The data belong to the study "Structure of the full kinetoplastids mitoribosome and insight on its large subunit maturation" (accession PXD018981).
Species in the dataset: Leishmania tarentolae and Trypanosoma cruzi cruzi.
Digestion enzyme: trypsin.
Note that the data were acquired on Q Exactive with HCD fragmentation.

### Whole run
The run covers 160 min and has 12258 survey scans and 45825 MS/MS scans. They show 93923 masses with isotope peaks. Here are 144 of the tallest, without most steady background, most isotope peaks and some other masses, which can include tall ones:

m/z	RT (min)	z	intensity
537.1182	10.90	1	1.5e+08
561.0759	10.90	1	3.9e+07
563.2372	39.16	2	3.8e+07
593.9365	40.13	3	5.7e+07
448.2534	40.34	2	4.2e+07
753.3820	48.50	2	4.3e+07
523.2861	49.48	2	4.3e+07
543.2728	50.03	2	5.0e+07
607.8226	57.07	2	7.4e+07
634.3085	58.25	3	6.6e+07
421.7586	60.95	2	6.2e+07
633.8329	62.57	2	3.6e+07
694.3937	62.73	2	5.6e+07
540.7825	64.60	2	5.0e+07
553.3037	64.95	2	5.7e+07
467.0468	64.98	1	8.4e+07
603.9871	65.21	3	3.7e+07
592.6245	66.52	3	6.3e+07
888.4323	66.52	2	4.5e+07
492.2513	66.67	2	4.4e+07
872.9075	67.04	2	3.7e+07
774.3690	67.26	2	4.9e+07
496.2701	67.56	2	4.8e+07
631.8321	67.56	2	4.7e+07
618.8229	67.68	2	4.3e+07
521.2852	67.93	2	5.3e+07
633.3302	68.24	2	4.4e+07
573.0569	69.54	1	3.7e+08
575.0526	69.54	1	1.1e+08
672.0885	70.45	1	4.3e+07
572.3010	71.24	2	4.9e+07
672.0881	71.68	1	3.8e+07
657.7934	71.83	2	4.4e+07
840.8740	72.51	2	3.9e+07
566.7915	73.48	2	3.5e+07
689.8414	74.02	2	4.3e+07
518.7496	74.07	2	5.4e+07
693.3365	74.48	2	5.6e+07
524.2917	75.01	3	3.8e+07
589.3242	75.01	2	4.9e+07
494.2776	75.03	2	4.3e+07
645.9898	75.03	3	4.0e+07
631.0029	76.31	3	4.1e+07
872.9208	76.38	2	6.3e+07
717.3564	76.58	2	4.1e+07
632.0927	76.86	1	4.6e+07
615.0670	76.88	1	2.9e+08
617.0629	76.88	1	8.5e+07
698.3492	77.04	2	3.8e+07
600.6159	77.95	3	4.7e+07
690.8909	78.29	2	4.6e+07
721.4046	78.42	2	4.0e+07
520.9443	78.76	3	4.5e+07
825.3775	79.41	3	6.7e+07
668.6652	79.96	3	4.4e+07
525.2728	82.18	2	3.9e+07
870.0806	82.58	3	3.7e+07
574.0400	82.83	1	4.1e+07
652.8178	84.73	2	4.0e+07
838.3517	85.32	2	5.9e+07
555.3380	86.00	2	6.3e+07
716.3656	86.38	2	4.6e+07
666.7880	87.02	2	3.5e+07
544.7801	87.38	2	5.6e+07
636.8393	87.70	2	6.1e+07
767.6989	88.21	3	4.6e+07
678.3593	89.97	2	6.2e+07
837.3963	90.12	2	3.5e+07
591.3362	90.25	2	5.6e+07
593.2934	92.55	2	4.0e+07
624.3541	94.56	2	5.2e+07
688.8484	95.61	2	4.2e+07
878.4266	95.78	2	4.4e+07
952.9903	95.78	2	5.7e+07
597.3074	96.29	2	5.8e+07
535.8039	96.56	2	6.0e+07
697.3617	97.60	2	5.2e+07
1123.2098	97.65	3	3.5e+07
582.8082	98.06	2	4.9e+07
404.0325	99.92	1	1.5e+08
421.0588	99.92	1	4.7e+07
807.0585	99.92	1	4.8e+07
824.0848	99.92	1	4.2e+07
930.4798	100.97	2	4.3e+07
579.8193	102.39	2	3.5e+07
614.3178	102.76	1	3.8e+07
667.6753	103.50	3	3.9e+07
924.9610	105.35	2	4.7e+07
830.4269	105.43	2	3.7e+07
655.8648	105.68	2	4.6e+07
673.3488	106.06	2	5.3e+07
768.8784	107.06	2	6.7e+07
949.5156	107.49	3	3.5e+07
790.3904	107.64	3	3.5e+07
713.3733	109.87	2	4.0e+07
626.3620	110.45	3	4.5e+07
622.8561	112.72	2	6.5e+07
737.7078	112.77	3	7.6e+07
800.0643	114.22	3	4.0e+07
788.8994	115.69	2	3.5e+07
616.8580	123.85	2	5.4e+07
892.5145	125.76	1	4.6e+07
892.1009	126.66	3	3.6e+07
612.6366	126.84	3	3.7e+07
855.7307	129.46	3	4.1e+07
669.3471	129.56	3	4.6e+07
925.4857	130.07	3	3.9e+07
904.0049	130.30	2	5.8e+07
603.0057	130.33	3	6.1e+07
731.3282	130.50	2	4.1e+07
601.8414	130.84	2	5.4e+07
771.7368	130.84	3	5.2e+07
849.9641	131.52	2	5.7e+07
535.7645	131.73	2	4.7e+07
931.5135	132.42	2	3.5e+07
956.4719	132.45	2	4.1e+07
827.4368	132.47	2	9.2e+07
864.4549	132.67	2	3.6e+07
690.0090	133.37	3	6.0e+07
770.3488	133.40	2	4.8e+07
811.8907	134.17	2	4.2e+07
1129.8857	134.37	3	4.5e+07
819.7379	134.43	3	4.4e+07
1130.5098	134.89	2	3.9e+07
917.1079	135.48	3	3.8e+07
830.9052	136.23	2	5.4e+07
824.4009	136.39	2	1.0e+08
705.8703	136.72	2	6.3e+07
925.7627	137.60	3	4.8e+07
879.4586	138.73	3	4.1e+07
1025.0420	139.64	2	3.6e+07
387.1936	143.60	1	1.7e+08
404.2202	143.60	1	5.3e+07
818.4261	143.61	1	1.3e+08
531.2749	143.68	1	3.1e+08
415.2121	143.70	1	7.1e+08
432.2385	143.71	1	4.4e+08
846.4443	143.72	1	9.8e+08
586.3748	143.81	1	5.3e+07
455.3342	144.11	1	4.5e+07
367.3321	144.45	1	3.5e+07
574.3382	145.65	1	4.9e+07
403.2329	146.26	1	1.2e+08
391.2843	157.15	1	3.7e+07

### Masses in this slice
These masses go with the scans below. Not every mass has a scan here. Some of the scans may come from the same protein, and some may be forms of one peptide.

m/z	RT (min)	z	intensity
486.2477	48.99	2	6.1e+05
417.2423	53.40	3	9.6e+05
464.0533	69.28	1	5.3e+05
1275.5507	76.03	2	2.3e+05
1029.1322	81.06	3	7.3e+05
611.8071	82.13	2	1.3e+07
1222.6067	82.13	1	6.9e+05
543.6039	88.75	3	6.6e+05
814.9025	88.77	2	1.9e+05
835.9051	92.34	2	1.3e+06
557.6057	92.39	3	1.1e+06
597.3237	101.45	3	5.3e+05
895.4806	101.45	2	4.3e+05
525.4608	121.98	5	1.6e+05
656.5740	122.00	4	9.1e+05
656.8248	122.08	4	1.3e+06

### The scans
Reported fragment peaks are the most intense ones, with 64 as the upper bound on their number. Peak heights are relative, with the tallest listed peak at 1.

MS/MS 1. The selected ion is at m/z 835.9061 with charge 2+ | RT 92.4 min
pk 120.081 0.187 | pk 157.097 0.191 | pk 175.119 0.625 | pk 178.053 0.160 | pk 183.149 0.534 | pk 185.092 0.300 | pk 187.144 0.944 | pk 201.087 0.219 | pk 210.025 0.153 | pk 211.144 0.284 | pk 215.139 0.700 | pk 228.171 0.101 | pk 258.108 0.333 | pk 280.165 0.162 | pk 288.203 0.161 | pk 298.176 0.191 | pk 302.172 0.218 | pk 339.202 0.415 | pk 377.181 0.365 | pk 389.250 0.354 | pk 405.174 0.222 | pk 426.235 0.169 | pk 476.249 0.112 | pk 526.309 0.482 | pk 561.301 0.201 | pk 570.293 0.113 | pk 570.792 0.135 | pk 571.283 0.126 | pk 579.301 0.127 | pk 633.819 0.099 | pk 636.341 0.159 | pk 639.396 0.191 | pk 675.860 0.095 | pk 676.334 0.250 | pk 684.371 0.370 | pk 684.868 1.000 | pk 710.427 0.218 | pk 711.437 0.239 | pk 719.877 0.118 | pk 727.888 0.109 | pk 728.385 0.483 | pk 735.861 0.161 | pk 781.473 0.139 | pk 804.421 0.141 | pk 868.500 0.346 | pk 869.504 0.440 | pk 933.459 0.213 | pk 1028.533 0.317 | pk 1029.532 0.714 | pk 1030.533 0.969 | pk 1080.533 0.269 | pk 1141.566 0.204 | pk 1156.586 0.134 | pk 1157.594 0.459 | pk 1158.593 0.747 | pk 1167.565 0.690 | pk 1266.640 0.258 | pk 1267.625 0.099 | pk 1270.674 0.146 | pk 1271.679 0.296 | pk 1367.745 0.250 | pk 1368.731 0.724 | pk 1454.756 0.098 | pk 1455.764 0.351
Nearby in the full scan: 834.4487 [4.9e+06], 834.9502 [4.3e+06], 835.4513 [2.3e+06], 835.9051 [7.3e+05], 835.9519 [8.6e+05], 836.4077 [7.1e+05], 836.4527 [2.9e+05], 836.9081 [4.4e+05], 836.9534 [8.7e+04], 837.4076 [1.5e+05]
Peak annotations: y1 (175.119) | y5 (561.301) | y7 (804.421) | y8 (933.459) | y9 (1080.533) | y10 (1167.565) | y11 (1266.640) | y11^2 (633.819) | y13^2 (735.861) | b2 (201.087) | b3 (258.108) | b4 (405.174) | a4 (377.181) | imm. F (120.081)
Sequence: AEGFVSFEKDAVTDR
Probability correct: 0.99
From: Uncharacterized protein (LtaPh_3001100, A0A640KMV1)
Apparently also in the isolation window: TLSPLQC[Carbamidomethyl]SAALHTLR (2+), giving b2 (215.139) | y2 (288.203) | b3 (302.172) | y3 (389.250) | y4 (526.309) | y5 (639.396) | y6 (710.427) | y7 (781.473) | y8 (868.500) | y9 (1028.533) | y10 (1156.586)

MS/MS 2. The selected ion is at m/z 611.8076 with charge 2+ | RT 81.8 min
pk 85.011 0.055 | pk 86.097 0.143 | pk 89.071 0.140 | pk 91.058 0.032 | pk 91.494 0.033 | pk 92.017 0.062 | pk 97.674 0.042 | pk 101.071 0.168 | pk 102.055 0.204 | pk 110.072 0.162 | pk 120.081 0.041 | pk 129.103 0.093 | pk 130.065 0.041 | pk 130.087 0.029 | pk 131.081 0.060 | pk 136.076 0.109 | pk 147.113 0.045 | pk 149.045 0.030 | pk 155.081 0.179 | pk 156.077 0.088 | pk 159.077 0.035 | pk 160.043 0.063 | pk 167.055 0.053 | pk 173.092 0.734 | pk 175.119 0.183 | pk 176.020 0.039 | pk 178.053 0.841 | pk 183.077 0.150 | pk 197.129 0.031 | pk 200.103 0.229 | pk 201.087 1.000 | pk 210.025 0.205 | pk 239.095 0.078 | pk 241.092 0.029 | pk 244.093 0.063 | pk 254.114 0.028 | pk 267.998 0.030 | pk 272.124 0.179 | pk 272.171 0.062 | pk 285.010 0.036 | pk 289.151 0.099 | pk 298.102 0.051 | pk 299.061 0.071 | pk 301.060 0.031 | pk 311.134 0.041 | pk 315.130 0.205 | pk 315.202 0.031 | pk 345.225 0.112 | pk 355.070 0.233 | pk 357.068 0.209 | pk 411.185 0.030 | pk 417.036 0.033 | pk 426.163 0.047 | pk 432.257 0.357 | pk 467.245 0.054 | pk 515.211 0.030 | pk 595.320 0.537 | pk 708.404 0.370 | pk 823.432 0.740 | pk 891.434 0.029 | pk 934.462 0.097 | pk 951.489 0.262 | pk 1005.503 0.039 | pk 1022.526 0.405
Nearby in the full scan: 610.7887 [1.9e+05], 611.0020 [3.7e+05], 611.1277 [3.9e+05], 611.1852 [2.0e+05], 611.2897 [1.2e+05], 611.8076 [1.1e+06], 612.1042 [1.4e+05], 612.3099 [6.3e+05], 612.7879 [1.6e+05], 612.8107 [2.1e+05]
Peak annotations: y1 (175.119) | y3 (345.225) | y4 (432.257) | y5 (595.320) | y6 (708.404) | y7 (823.432) | y8 (951.489) | y9 (1022.526) | b2 (201.087) | b3 (272.124) | b5 (515.211) | y8-NH3 (934.462) | y8-H2O^2 (467.245) | y9-NH3 (1005.503) | b2-H2O (183.077) | b3-H2O (254.114) | a2 (173.092) | AQ internal (200.103) | QD internal (244.093) | AQD internal (315.130) | imm. L/I (86.097) | imm. Q (101.071) | imm. E (102.055) | imm. Y (136.076)
Sequence: AEAQDLYSGLR
Probability correct: 0.99
From: Uncharacterized protein (LtaPh_3001100, A0A640KMV1)

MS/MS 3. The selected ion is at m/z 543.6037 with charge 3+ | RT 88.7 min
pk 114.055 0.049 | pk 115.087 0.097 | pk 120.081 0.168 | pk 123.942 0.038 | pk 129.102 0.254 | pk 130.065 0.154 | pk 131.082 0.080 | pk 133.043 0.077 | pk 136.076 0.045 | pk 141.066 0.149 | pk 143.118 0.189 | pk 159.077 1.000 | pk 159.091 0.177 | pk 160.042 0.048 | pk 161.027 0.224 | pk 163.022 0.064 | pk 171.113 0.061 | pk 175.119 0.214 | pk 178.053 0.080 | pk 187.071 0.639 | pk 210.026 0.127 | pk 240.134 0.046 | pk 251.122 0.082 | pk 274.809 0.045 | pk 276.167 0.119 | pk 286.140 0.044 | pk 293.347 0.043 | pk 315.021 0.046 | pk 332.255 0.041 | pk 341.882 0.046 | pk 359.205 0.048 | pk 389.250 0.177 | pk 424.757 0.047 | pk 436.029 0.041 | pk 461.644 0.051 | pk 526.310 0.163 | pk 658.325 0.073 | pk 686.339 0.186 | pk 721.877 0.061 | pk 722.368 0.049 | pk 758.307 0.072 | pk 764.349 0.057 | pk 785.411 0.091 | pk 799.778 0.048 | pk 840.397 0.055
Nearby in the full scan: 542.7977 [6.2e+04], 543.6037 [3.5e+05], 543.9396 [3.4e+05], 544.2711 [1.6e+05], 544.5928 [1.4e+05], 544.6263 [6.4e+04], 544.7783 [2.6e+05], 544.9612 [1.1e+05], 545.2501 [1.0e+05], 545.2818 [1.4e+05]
Peak annotations: y1 (175.119) | y2 (276.167) | y3 (389.250) | y4 (526.310) | y5 (686.339) | y6 (785.411) | y11^2 (721.877) | b2 (187.071) | b3 (286.140) | b6 (658.325) | a2 (159.077) | AV-CO internal (143.118) | AV internal (171.113) | imm. C(cam) (133.043) | imm. W (159.091)
Sequence: DAVTDRWVC[Carbamidomethyl]HLTR
Probability correct: 0.99
From: Uncharacterized protein (LtaPh_3001100, A0A640KMV1)

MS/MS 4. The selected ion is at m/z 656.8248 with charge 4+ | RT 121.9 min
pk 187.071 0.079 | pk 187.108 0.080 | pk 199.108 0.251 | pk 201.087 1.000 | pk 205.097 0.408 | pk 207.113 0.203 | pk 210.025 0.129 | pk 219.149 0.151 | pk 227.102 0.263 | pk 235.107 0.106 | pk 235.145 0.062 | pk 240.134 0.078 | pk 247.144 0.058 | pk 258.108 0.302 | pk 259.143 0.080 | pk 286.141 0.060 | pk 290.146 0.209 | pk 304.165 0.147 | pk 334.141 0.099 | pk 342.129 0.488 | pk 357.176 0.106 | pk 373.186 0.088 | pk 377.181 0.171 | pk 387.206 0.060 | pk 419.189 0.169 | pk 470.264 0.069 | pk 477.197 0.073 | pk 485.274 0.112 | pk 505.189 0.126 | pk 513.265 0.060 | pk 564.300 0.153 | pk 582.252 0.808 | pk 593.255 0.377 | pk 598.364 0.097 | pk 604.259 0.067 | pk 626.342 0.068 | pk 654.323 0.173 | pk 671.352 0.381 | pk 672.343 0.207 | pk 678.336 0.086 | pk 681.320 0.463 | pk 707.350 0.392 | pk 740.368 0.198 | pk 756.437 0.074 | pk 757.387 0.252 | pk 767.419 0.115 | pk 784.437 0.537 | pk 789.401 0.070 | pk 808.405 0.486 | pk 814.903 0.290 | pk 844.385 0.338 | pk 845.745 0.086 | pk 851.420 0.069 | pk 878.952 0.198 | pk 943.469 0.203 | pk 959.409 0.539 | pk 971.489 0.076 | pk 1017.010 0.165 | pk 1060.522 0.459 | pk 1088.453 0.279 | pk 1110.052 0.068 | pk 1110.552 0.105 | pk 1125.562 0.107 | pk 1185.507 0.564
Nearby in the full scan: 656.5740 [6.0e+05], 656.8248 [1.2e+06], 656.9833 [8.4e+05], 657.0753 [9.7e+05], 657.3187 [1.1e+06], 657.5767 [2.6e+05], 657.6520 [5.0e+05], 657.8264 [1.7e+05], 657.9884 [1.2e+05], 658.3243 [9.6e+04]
Peak annotations: y7 (971.489) | y8^2 (564.300) | y10^2 (672.343) | y12^2 (757.387) | y13^2 (814.903) | y14^2 (878.952) | y15^2 (943.469) | y16^2 (1017.010) | y16^3 (678.336) | y17^2 (1060.522) | y17^3 (707.350) | y18^2 (1110.052) | y18^3 (740.368) | y19^3 (789.401) | y20^3 (808.405) | y21^3 (851.420) | b2 (201.087) | b3 (258.108) | y2-NH3 (259.143) | y8-NH3 (1110.552) | DAV internal (286.141) | GFV internal (304.165) | EGF internal (334.141) | TDR internal (373.186)
Sequence: AEGFVSFEKDAVTDRWVC[Carbamidomethyl]HLTR with an M+1 precursor
Probability correct: 0.99
From: Uncharacterized protein (LtaPh_3001100, A0A640KMV1)

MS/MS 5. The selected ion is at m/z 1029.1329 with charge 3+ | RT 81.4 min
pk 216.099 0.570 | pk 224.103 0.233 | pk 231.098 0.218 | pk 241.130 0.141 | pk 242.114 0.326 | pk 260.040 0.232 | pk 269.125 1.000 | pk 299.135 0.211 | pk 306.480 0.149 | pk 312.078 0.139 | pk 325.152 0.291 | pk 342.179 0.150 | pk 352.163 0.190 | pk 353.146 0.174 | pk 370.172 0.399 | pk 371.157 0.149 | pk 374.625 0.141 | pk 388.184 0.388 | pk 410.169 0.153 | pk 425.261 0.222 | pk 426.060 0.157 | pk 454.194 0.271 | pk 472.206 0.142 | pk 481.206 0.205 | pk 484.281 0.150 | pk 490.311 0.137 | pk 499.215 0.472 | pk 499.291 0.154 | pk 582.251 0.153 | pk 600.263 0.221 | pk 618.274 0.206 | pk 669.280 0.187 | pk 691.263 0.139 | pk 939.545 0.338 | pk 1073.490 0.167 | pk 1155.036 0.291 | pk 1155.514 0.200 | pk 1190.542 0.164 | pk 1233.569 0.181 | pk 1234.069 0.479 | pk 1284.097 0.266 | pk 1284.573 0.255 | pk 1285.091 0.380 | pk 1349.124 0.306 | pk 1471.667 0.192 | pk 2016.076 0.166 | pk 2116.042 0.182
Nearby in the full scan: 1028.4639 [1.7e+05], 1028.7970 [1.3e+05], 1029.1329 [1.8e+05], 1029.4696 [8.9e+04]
Peak annotations: y3 (425.261) | y7 (939.545) | y17^2 (1073.490) | y18^2 (1155.036) | y19^2 (1190.542) | y20^2 (1234.069) | y21^2 (1284.573) | b3 (216.099) | b5 (388.184) | b7 (618.274) | b4-H2O (269.125) | b5-H2O (370.172) | b6-H2O (499.215) | b7-H2O (600.263) | TE internal (231.098)
Sequence: GASATETSAYSESFHEMN[Deamidated]EDTKREHLR with an M+1 precursor
Probability correct: 0.65
Lower-ranked matches: GASATETSAYSESFHEMNEDTKREHLR with an M+2 precursor (0.25)
A deamidated peptide is hard to tell from a heavier isotope of the unmodified one.
From: Uncharacterized protein (LtaPh_3001100, A0A640KMV1)

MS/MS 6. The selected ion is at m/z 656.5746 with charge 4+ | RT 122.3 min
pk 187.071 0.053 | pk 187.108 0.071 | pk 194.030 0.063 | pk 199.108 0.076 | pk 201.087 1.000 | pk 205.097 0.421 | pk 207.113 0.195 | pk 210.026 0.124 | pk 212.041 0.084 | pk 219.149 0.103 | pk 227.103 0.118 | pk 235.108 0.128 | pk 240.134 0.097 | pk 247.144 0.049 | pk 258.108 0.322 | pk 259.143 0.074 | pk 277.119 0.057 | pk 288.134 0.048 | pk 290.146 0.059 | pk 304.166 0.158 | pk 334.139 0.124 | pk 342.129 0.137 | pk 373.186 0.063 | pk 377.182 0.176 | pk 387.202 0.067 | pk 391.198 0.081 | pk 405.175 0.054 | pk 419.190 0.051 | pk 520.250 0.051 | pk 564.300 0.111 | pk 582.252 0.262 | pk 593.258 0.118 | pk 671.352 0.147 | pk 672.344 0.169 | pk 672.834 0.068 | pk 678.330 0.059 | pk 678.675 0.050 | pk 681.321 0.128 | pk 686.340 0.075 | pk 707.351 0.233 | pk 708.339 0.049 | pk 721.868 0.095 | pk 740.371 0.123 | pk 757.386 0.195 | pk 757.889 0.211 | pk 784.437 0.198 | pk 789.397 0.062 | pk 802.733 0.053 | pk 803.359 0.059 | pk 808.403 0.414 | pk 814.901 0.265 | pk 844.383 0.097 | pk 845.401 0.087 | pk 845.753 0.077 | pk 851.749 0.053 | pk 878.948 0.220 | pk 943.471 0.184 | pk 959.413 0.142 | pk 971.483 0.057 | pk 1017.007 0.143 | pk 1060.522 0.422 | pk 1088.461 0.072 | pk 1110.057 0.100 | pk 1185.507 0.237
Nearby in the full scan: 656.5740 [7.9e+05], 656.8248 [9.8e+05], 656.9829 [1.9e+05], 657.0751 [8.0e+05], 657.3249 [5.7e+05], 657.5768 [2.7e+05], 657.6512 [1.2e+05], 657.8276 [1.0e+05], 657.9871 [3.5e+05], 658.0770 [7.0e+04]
Against scan 1, this peptide measures about 952.47 Da heavier. Shared peaks include scan 1's b2, b3 and b4. Shifted by that mass, divided by the ion's charge: scan 1's y11^2 to 1110.057 (y18^2 here).
Peak annotations: y5 (686.340) | y7 (971.483) | y8^2 (564.300) | y10^2 (672.344) | y11^2 (721.868) | y12^2 (757.386) | y13^2 (814.901) | y14^2 (878.948) | y15^2 (943.471) | y16^2 (1017.007) | y17^2 (1060.522) | y17^3 (707.351) | y18^2 (1110.057) | y18^3 (740.371) | y19^3 (789.397) | y20^3 (808.403) | b2 (201.087) | b3 (258.108) | b4 (405.175) | y2-NH3 (259.143) | a4 (377.182) | EG internal (187.071) | VS internal (187.108) | GF internal (205.097) | SF-CO internal (207.113) | FV-CO internal (219.149) | SF internal (235.108) | FV internal (247.144) | FE internal (277.119) | GFV internal (304.166) | EGF internal (334.139) | TDR internal (373.186) | GFVS internal (391.198) | y12^2 13C (757.889)
Sequence: AEGFVSFEKDAVTDRWVC[Carbamidomethyl]HLTR
Probability correct: 0.99
From: Uncharacterized protein (LtaPh_3001100, A0A640KMV1)
Apparently also in the isolation window: WKADGLLPEDYVYEDR (3+), giving y2 (290.146) | y3 (419.190) | y4 (582.252) | b6 (671.352) | y5 (681.321) | b7 (784.437) | y6 (844.383) | y7 (959.413) | y9 (1185.507)

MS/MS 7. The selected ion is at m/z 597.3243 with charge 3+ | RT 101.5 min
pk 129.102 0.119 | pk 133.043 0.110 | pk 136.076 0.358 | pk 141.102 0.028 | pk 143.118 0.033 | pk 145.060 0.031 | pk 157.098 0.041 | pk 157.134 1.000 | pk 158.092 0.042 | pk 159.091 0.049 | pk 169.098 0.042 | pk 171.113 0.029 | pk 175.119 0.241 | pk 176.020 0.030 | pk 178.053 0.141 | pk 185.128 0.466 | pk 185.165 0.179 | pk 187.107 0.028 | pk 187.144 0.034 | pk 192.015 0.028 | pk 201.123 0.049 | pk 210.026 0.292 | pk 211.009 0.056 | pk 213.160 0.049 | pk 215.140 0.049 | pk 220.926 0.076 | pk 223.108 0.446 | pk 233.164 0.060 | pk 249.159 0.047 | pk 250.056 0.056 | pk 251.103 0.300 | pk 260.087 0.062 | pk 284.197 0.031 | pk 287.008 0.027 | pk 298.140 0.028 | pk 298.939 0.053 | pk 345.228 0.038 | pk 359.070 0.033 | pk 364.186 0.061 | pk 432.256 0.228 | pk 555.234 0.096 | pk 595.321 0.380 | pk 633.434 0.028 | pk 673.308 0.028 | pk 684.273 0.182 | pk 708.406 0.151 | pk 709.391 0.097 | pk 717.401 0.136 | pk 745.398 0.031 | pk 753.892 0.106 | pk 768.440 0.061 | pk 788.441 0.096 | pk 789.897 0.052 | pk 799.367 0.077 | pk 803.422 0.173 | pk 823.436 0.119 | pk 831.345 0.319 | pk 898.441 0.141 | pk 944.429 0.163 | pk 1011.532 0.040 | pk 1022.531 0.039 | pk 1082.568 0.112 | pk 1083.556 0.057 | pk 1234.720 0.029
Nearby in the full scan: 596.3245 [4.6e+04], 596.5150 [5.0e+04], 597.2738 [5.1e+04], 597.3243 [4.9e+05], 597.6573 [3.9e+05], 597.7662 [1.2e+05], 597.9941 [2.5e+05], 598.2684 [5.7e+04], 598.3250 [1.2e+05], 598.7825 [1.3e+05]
Relative to scan 2, the neutral mass is about 567.35 Da heavier. The peaks in common include scan 2's y1, y3, y4, y5, y6, y7 and y9. Moved by the same mass: that scan's b2 to 768.440 (b8 here), b5 to 1082.568 (b11 here).
Peak annotations: y1 (175.119) | y3 (345.228) | y4 (432.256) | y5 (595.321) | y6 (708.406) | y7 (823.436) | y9 (1022.531) | y14^2 (753.892) | y15^2 (803.422) | b2 (185.128) | b3 (284.197) | b8 (768.440) | b11 (1082.568) | y1-NH3 (158.092) | a2 (157.134) | VG-CO internal (129.102) | GL-CO internal (143.118) | SG internal (145.060) | VG internal (157.098) | GL internal (171.113) | LV-CO internal (185.165) | LV internal (213.160) | imm. Y (136.076)
Sequence: ALVGARAEAQDLYSGLR
Probability correct: 0.99
From: Uncharacterized protein (LtaPh_3001100, A0A640KMV1)
Apparently also in the isolation window: SYLFEC[Carbamidomethyl]YGR (2+), giving b2 (251.103) | b3 (364.186) | y4 (555.234) | y6 (831.345) | y7 (944.429)

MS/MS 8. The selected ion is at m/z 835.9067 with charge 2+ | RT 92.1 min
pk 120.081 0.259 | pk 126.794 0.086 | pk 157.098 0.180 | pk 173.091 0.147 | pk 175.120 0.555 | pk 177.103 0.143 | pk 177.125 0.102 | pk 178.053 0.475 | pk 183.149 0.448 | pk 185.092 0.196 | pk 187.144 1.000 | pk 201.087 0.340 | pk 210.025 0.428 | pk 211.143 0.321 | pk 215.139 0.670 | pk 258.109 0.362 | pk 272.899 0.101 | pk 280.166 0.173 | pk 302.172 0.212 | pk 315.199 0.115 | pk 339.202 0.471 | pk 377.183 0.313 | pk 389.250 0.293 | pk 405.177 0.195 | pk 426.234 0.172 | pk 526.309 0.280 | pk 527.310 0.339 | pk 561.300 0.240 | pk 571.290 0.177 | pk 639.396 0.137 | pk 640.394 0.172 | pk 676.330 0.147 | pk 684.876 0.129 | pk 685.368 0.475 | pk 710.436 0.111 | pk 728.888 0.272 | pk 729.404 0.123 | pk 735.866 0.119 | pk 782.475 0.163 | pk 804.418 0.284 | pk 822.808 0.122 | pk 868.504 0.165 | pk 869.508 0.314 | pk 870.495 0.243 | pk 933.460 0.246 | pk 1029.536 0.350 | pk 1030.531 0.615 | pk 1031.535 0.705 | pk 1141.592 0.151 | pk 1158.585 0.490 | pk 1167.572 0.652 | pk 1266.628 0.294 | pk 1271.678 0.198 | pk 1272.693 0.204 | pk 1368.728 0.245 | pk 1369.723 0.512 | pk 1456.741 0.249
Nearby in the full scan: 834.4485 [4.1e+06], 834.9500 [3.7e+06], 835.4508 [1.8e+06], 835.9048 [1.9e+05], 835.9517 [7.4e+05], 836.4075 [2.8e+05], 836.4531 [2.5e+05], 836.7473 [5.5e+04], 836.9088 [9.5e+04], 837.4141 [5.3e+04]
Same precursor as scan 1 and at about the same time. Recurring here: scan 1's b4, y1, y5, y7, y8, y10, y11 and y13^2.
Peak annotations: y1 (175.120) | y5 (561.300) | y6 (676.330) | y7 (804.418) | y8 (933.460) | y10 (1167.572) | y11 (1266.628) | y13^2 (735.866) | b2 (201.087) | b3 (258.109) | b4 (405.177) | a2 (173.091) | a4 (377.183) | imm. F (120.081)
Sequence: AEGFVSFEKDAVTDR
Probability correct: 0.99
From: Uncharacterized protein (LtaPh_3001100, A0A640KMV1)
Apparently also in the isolation window: TLSPLQC[Carbamidomethyl]SAALHTLR (2+), giving b2 (215.139) | b3 (302.172) | y3 (389.250) | y4 (526.309) | y5 (639.396) | y6 (710.436) | y8 (868.504)

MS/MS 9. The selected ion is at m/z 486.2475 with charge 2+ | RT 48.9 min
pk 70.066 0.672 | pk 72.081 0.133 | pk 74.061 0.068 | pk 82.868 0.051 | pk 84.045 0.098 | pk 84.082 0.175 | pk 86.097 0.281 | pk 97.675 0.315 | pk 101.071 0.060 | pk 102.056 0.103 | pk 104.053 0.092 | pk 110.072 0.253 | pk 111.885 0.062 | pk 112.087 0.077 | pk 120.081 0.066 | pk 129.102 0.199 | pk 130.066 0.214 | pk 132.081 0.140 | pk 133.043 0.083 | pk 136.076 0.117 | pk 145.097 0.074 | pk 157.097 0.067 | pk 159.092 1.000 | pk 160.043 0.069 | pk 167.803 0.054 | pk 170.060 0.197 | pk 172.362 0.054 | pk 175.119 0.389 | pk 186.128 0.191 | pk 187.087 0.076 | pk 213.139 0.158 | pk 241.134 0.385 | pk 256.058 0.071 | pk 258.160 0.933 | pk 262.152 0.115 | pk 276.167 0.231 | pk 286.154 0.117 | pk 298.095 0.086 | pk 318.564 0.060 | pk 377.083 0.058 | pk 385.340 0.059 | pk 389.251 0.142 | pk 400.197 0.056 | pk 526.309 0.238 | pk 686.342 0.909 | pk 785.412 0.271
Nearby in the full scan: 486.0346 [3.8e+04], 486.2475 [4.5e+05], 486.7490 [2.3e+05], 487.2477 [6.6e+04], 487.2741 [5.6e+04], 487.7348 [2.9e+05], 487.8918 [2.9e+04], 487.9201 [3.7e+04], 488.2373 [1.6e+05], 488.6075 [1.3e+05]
Relative to scan 3, the neutral mass is about 657.31 Da lighter. The peaks in common include scan 3's y1, y2, y3, y4, y5 and y6.
Peak annotations: y1 (175.119) | y2 (276.167) | y3 (389.251) | y4 (526.309) | y5 (686.342) | y6 (785.412) | b2 (286.154) | a2 (258.160) | imm. V (72.081) | imm. T (74.061) | imm. L/I (86.097) | imm. H (110.072) | imm. R-NH3 (112.087) | imm. C(cam) (133.043) | imm. W (159.092)
Sequence: WVC[Carbamidomethyl]HLTR
Probability correct: 0.99
From: Uncharacterized protein (LtaPh_3001100, A0A640KMV1)

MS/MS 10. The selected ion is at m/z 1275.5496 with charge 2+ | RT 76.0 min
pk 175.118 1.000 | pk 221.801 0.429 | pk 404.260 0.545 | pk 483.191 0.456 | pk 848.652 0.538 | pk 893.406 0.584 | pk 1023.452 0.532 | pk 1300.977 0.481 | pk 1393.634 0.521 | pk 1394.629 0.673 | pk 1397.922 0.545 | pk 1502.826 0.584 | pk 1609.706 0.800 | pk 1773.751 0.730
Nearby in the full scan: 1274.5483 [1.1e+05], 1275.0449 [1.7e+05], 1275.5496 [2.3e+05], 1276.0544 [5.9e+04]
Peak annotations: y1 (175.118) | y3 (404.260) | y7 (893.406) | y11 (1393.634) | y13 (1609.706) | y11 13C (1394.629)
Sequence: GASATETSAYSESFHEMNEDTKR with an M+2 precursor
Probability correct: 0.60
From: Uncharacterized protein (LtaPh_3001100, A0A640KMV1), if the peptide is right

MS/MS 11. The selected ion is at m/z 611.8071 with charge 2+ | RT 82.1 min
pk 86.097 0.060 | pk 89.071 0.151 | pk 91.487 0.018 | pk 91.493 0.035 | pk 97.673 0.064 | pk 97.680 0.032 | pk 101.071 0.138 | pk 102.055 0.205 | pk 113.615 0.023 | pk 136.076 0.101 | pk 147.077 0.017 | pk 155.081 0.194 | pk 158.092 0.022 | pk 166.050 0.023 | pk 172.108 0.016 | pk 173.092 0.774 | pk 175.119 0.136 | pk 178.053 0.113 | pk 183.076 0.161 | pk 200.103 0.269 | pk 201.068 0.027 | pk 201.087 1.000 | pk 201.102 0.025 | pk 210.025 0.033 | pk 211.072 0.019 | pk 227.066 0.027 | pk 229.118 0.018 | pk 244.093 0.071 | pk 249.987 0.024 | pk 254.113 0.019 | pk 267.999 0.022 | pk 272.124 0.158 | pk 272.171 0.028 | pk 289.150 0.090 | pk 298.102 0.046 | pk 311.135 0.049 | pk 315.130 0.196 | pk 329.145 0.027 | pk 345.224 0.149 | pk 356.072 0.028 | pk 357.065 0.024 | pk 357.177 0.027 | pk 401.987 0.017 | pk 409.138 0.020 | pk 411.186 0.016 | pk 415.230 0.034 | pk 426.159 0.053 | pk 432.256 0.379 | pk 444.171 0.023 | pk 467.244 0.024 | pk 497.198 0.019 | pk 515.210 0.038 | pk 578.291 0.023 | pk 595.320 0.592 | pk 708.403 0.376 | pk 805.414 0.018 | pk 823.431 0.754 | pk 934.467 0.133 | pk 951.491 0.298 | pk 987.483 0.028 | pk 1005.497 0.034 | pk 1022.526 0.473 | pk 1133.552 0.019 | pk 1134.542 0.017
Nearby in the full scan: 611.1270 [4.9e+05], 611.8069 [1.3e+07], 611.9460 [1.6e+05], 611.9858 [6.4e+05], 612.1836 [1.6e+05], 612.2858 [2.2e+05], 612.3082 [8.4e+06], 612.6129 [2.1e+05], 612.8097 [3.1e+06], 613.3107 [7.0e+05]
The same precursor as scan 2 and at about the same time. The peaks in common include scan 2's y1, y3, y4, y5, y6, y7, y8 and y9.
Peak annotations: y1 (175.119) | y3 (345.224) | y4 (432.256) | y5 (595.320) | y6 (708.403) | y7 (823.431) | y8 (951.491) | y9 (1022.526) | b2 (201.087) | b3 (272.124) | b5 (515.210) | y1-NH3 (158.092) | y4-NH3 (415.230) | y5-NH3 (578.291) | y7-H2O (805.414) | y8-NH3 (934.467) | y8-H2O^2 (467.244) | y9-NH3 (1005.497) | y10-H2O (1133.552) | y10-NH3 (1134.542) | b2-H2O (183.076) | b3-H2O (254.113) | b5-H2O (497.198) | a2 (173.092) | AQ-CO internal (172.108) | AQ internal (200.103) | DL internal (229.118) | QD internal (244.093) | EAQ-H2O internal (311.135) | AQD internal (315.130) | EAQ internal (329.145) | QDL internal (357.177) | EAQD internal (444.171) | imm. L/I (86.097) | imm. Q (101.071) | imm. E (102.055) | imm. Y (136.076)
Sequence: AEAQDLYSGLR
Probability correct: 0.99
From: Uncharacterized protein (LtaPh_3001100, A0A640KMV1)

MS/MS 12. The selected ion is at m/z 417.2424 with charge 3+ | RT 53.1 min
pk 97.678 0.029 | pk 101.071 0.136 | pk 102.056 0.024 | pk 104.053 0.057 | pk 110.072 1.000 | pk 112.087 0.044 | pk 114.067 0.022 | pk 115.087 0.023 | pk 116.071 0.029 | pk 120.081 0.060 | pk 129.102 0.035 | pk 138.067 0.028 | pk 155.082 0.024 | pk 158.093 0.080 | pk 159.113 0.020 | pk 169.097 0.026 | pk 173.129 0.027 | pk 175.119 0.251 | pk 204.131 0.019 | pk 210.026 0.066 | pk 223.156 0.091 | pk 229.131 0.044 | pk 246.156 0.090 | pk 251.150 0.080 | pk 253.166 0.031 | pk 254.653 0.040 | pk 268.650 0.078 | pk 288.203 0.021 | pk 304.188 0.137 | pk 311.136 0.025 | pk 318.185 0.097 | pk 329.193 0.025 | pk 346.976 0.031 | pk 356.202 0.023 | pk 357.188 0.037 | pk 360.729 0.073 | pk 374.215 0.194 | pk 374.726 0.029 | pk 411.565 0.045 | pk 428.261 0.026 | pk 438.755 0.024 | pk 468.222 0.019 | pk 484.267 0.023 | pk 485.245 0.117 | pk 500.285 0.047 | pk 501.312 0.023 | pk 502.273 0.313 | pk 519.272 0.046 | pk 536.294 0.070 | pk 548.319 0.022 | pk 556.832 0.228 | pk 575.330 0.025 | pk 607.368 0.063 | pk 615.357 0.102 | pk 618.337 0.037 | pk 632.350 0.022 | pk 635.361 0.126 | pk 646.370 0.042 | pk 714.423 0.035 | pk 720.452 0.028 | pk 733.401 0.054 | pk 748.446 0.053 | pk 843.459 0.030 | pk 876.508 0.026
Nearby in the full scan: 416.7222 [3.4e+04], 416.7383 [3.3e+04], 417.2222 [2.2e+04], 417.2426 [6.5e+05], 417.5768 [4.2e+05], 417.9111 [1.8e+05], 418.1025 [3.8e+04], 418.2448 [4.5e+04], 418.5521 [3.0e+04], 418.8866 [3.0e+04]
Peak annotations: y1 (175.119) | y2 (246.156) | y3 (374.215) | y4 (502.273) | y5 (615.357) | y6 (714.423) | y8^2 (500.285) | y9^2 (556.832) | b2 (251.150) | b3^2 (204.131) | b4 (536.294) | b4^2 (268.650) | b5 (635.361) | b5^2 (318.185) | b6 (748.446) | b6^2 (374.726) | b7 (876.508) | b7^2 (438.755) | y1-NH3 (158.093) | y2-NH3 (229.131) | y3-H2O (356.202) | y3-NH3 (357.188) | y4-NH3 (485.245) | y9-NH3^2 (548.319) | b4-NH3 (519.272) | b5-NH3 (618.337) | a2 (223.156) | a5 (607.368) | a6 (720.452) | parent-NH3^3 (411.565) | imm. Q (101.071) | imm. E (102.056) | imm. H (110.072) | imm. R-NH3 (112.087)
Sequence: HLREVLQQAR
Probability correct: 0.99
From: Uncharacterized protein (LtaPh_3001100, A0A640KMV1)

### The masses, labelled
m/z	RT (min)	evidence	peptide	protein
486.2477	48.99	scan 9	WVC[Carbamidomethyl]HLTR	Uncharacterized protein (A0A640KMV1)
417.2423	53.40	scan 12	HLREVLQQAR	Uncharacterized protein (A0A640KMV1)
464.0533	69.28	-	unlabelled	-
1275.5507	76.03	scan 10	GASATETSAYSESFHEMNEDTKR with an M+2 precursor (uncertain)	Uncharacterized protein (A0A640KMV1), if the peptide is right
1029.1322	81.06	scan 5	GASATETSAYSESFHEMN[Deamidated]EDTKREHLR with an M+1 precursor (uncertain)	Uncharacterized protein (A0A640KMV1)
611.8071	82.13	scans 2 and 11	AEAQDLYSGLR	Uncharacterized protein (A0A640KMV1)
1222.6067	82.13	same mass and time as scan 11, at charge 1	AEAQDLYSGLR	Uncharacterized protein (A0A640KMV1)
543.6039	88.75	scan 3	DAVTDRWVC[Carbamidomethyl]HLTR	Uncharacterized protein (A0A640KMV1)
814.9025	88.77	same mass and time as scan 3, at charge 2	DAVTDRWVC[Carbamidomethyl]HLTR	Uncharacterized protein (A0A640KMV1)
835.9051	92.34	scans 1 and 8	AEGFVSFEKDAVTDR	Uncharacterized protein (A0A640KMV1)
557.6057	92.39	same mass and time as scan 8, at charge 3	AEGFVSFEKDAVTDR	Uncharacterized protein (A0A640KMV1)
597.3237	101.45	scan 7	ALVGARAEAQDLYSGLR	Uncharacterized protein (A0A640KMV1)
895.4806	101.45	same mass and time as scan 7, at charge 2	ALVGARAEAQDLYSGLR	Uncharacterized protein (A0A640KMV1)
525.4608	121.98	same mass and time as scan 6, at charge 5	AEGFVSFEKDAVTDRWVC[Carbamidomethyl]HLTR	Uncharacterized protein (A0A640KMV1)
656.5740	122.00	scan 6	AEGFVSFEKDAVTDRWVC[Carbamidomethyl]HLTR	Uncharacterized protein (A0A640KMV1)
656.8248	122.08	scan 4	AEGFVSFEKDAVTDRWVC[Carbamidomethyl]HLTR with an M+1 precursor	Uncharacterized protein (A0A640KMV1)

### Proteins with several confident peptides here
- Scans 1, 2, 3, 4, 5, 6, 7, 8, 9, 11 and 12: 8 peptides of Uncharacterized protein (LtaPh_3001100, A0A640KMV1). These scans cover residues 95-126 and 134-177 of its 240 residues. Scan 10 may belong here too.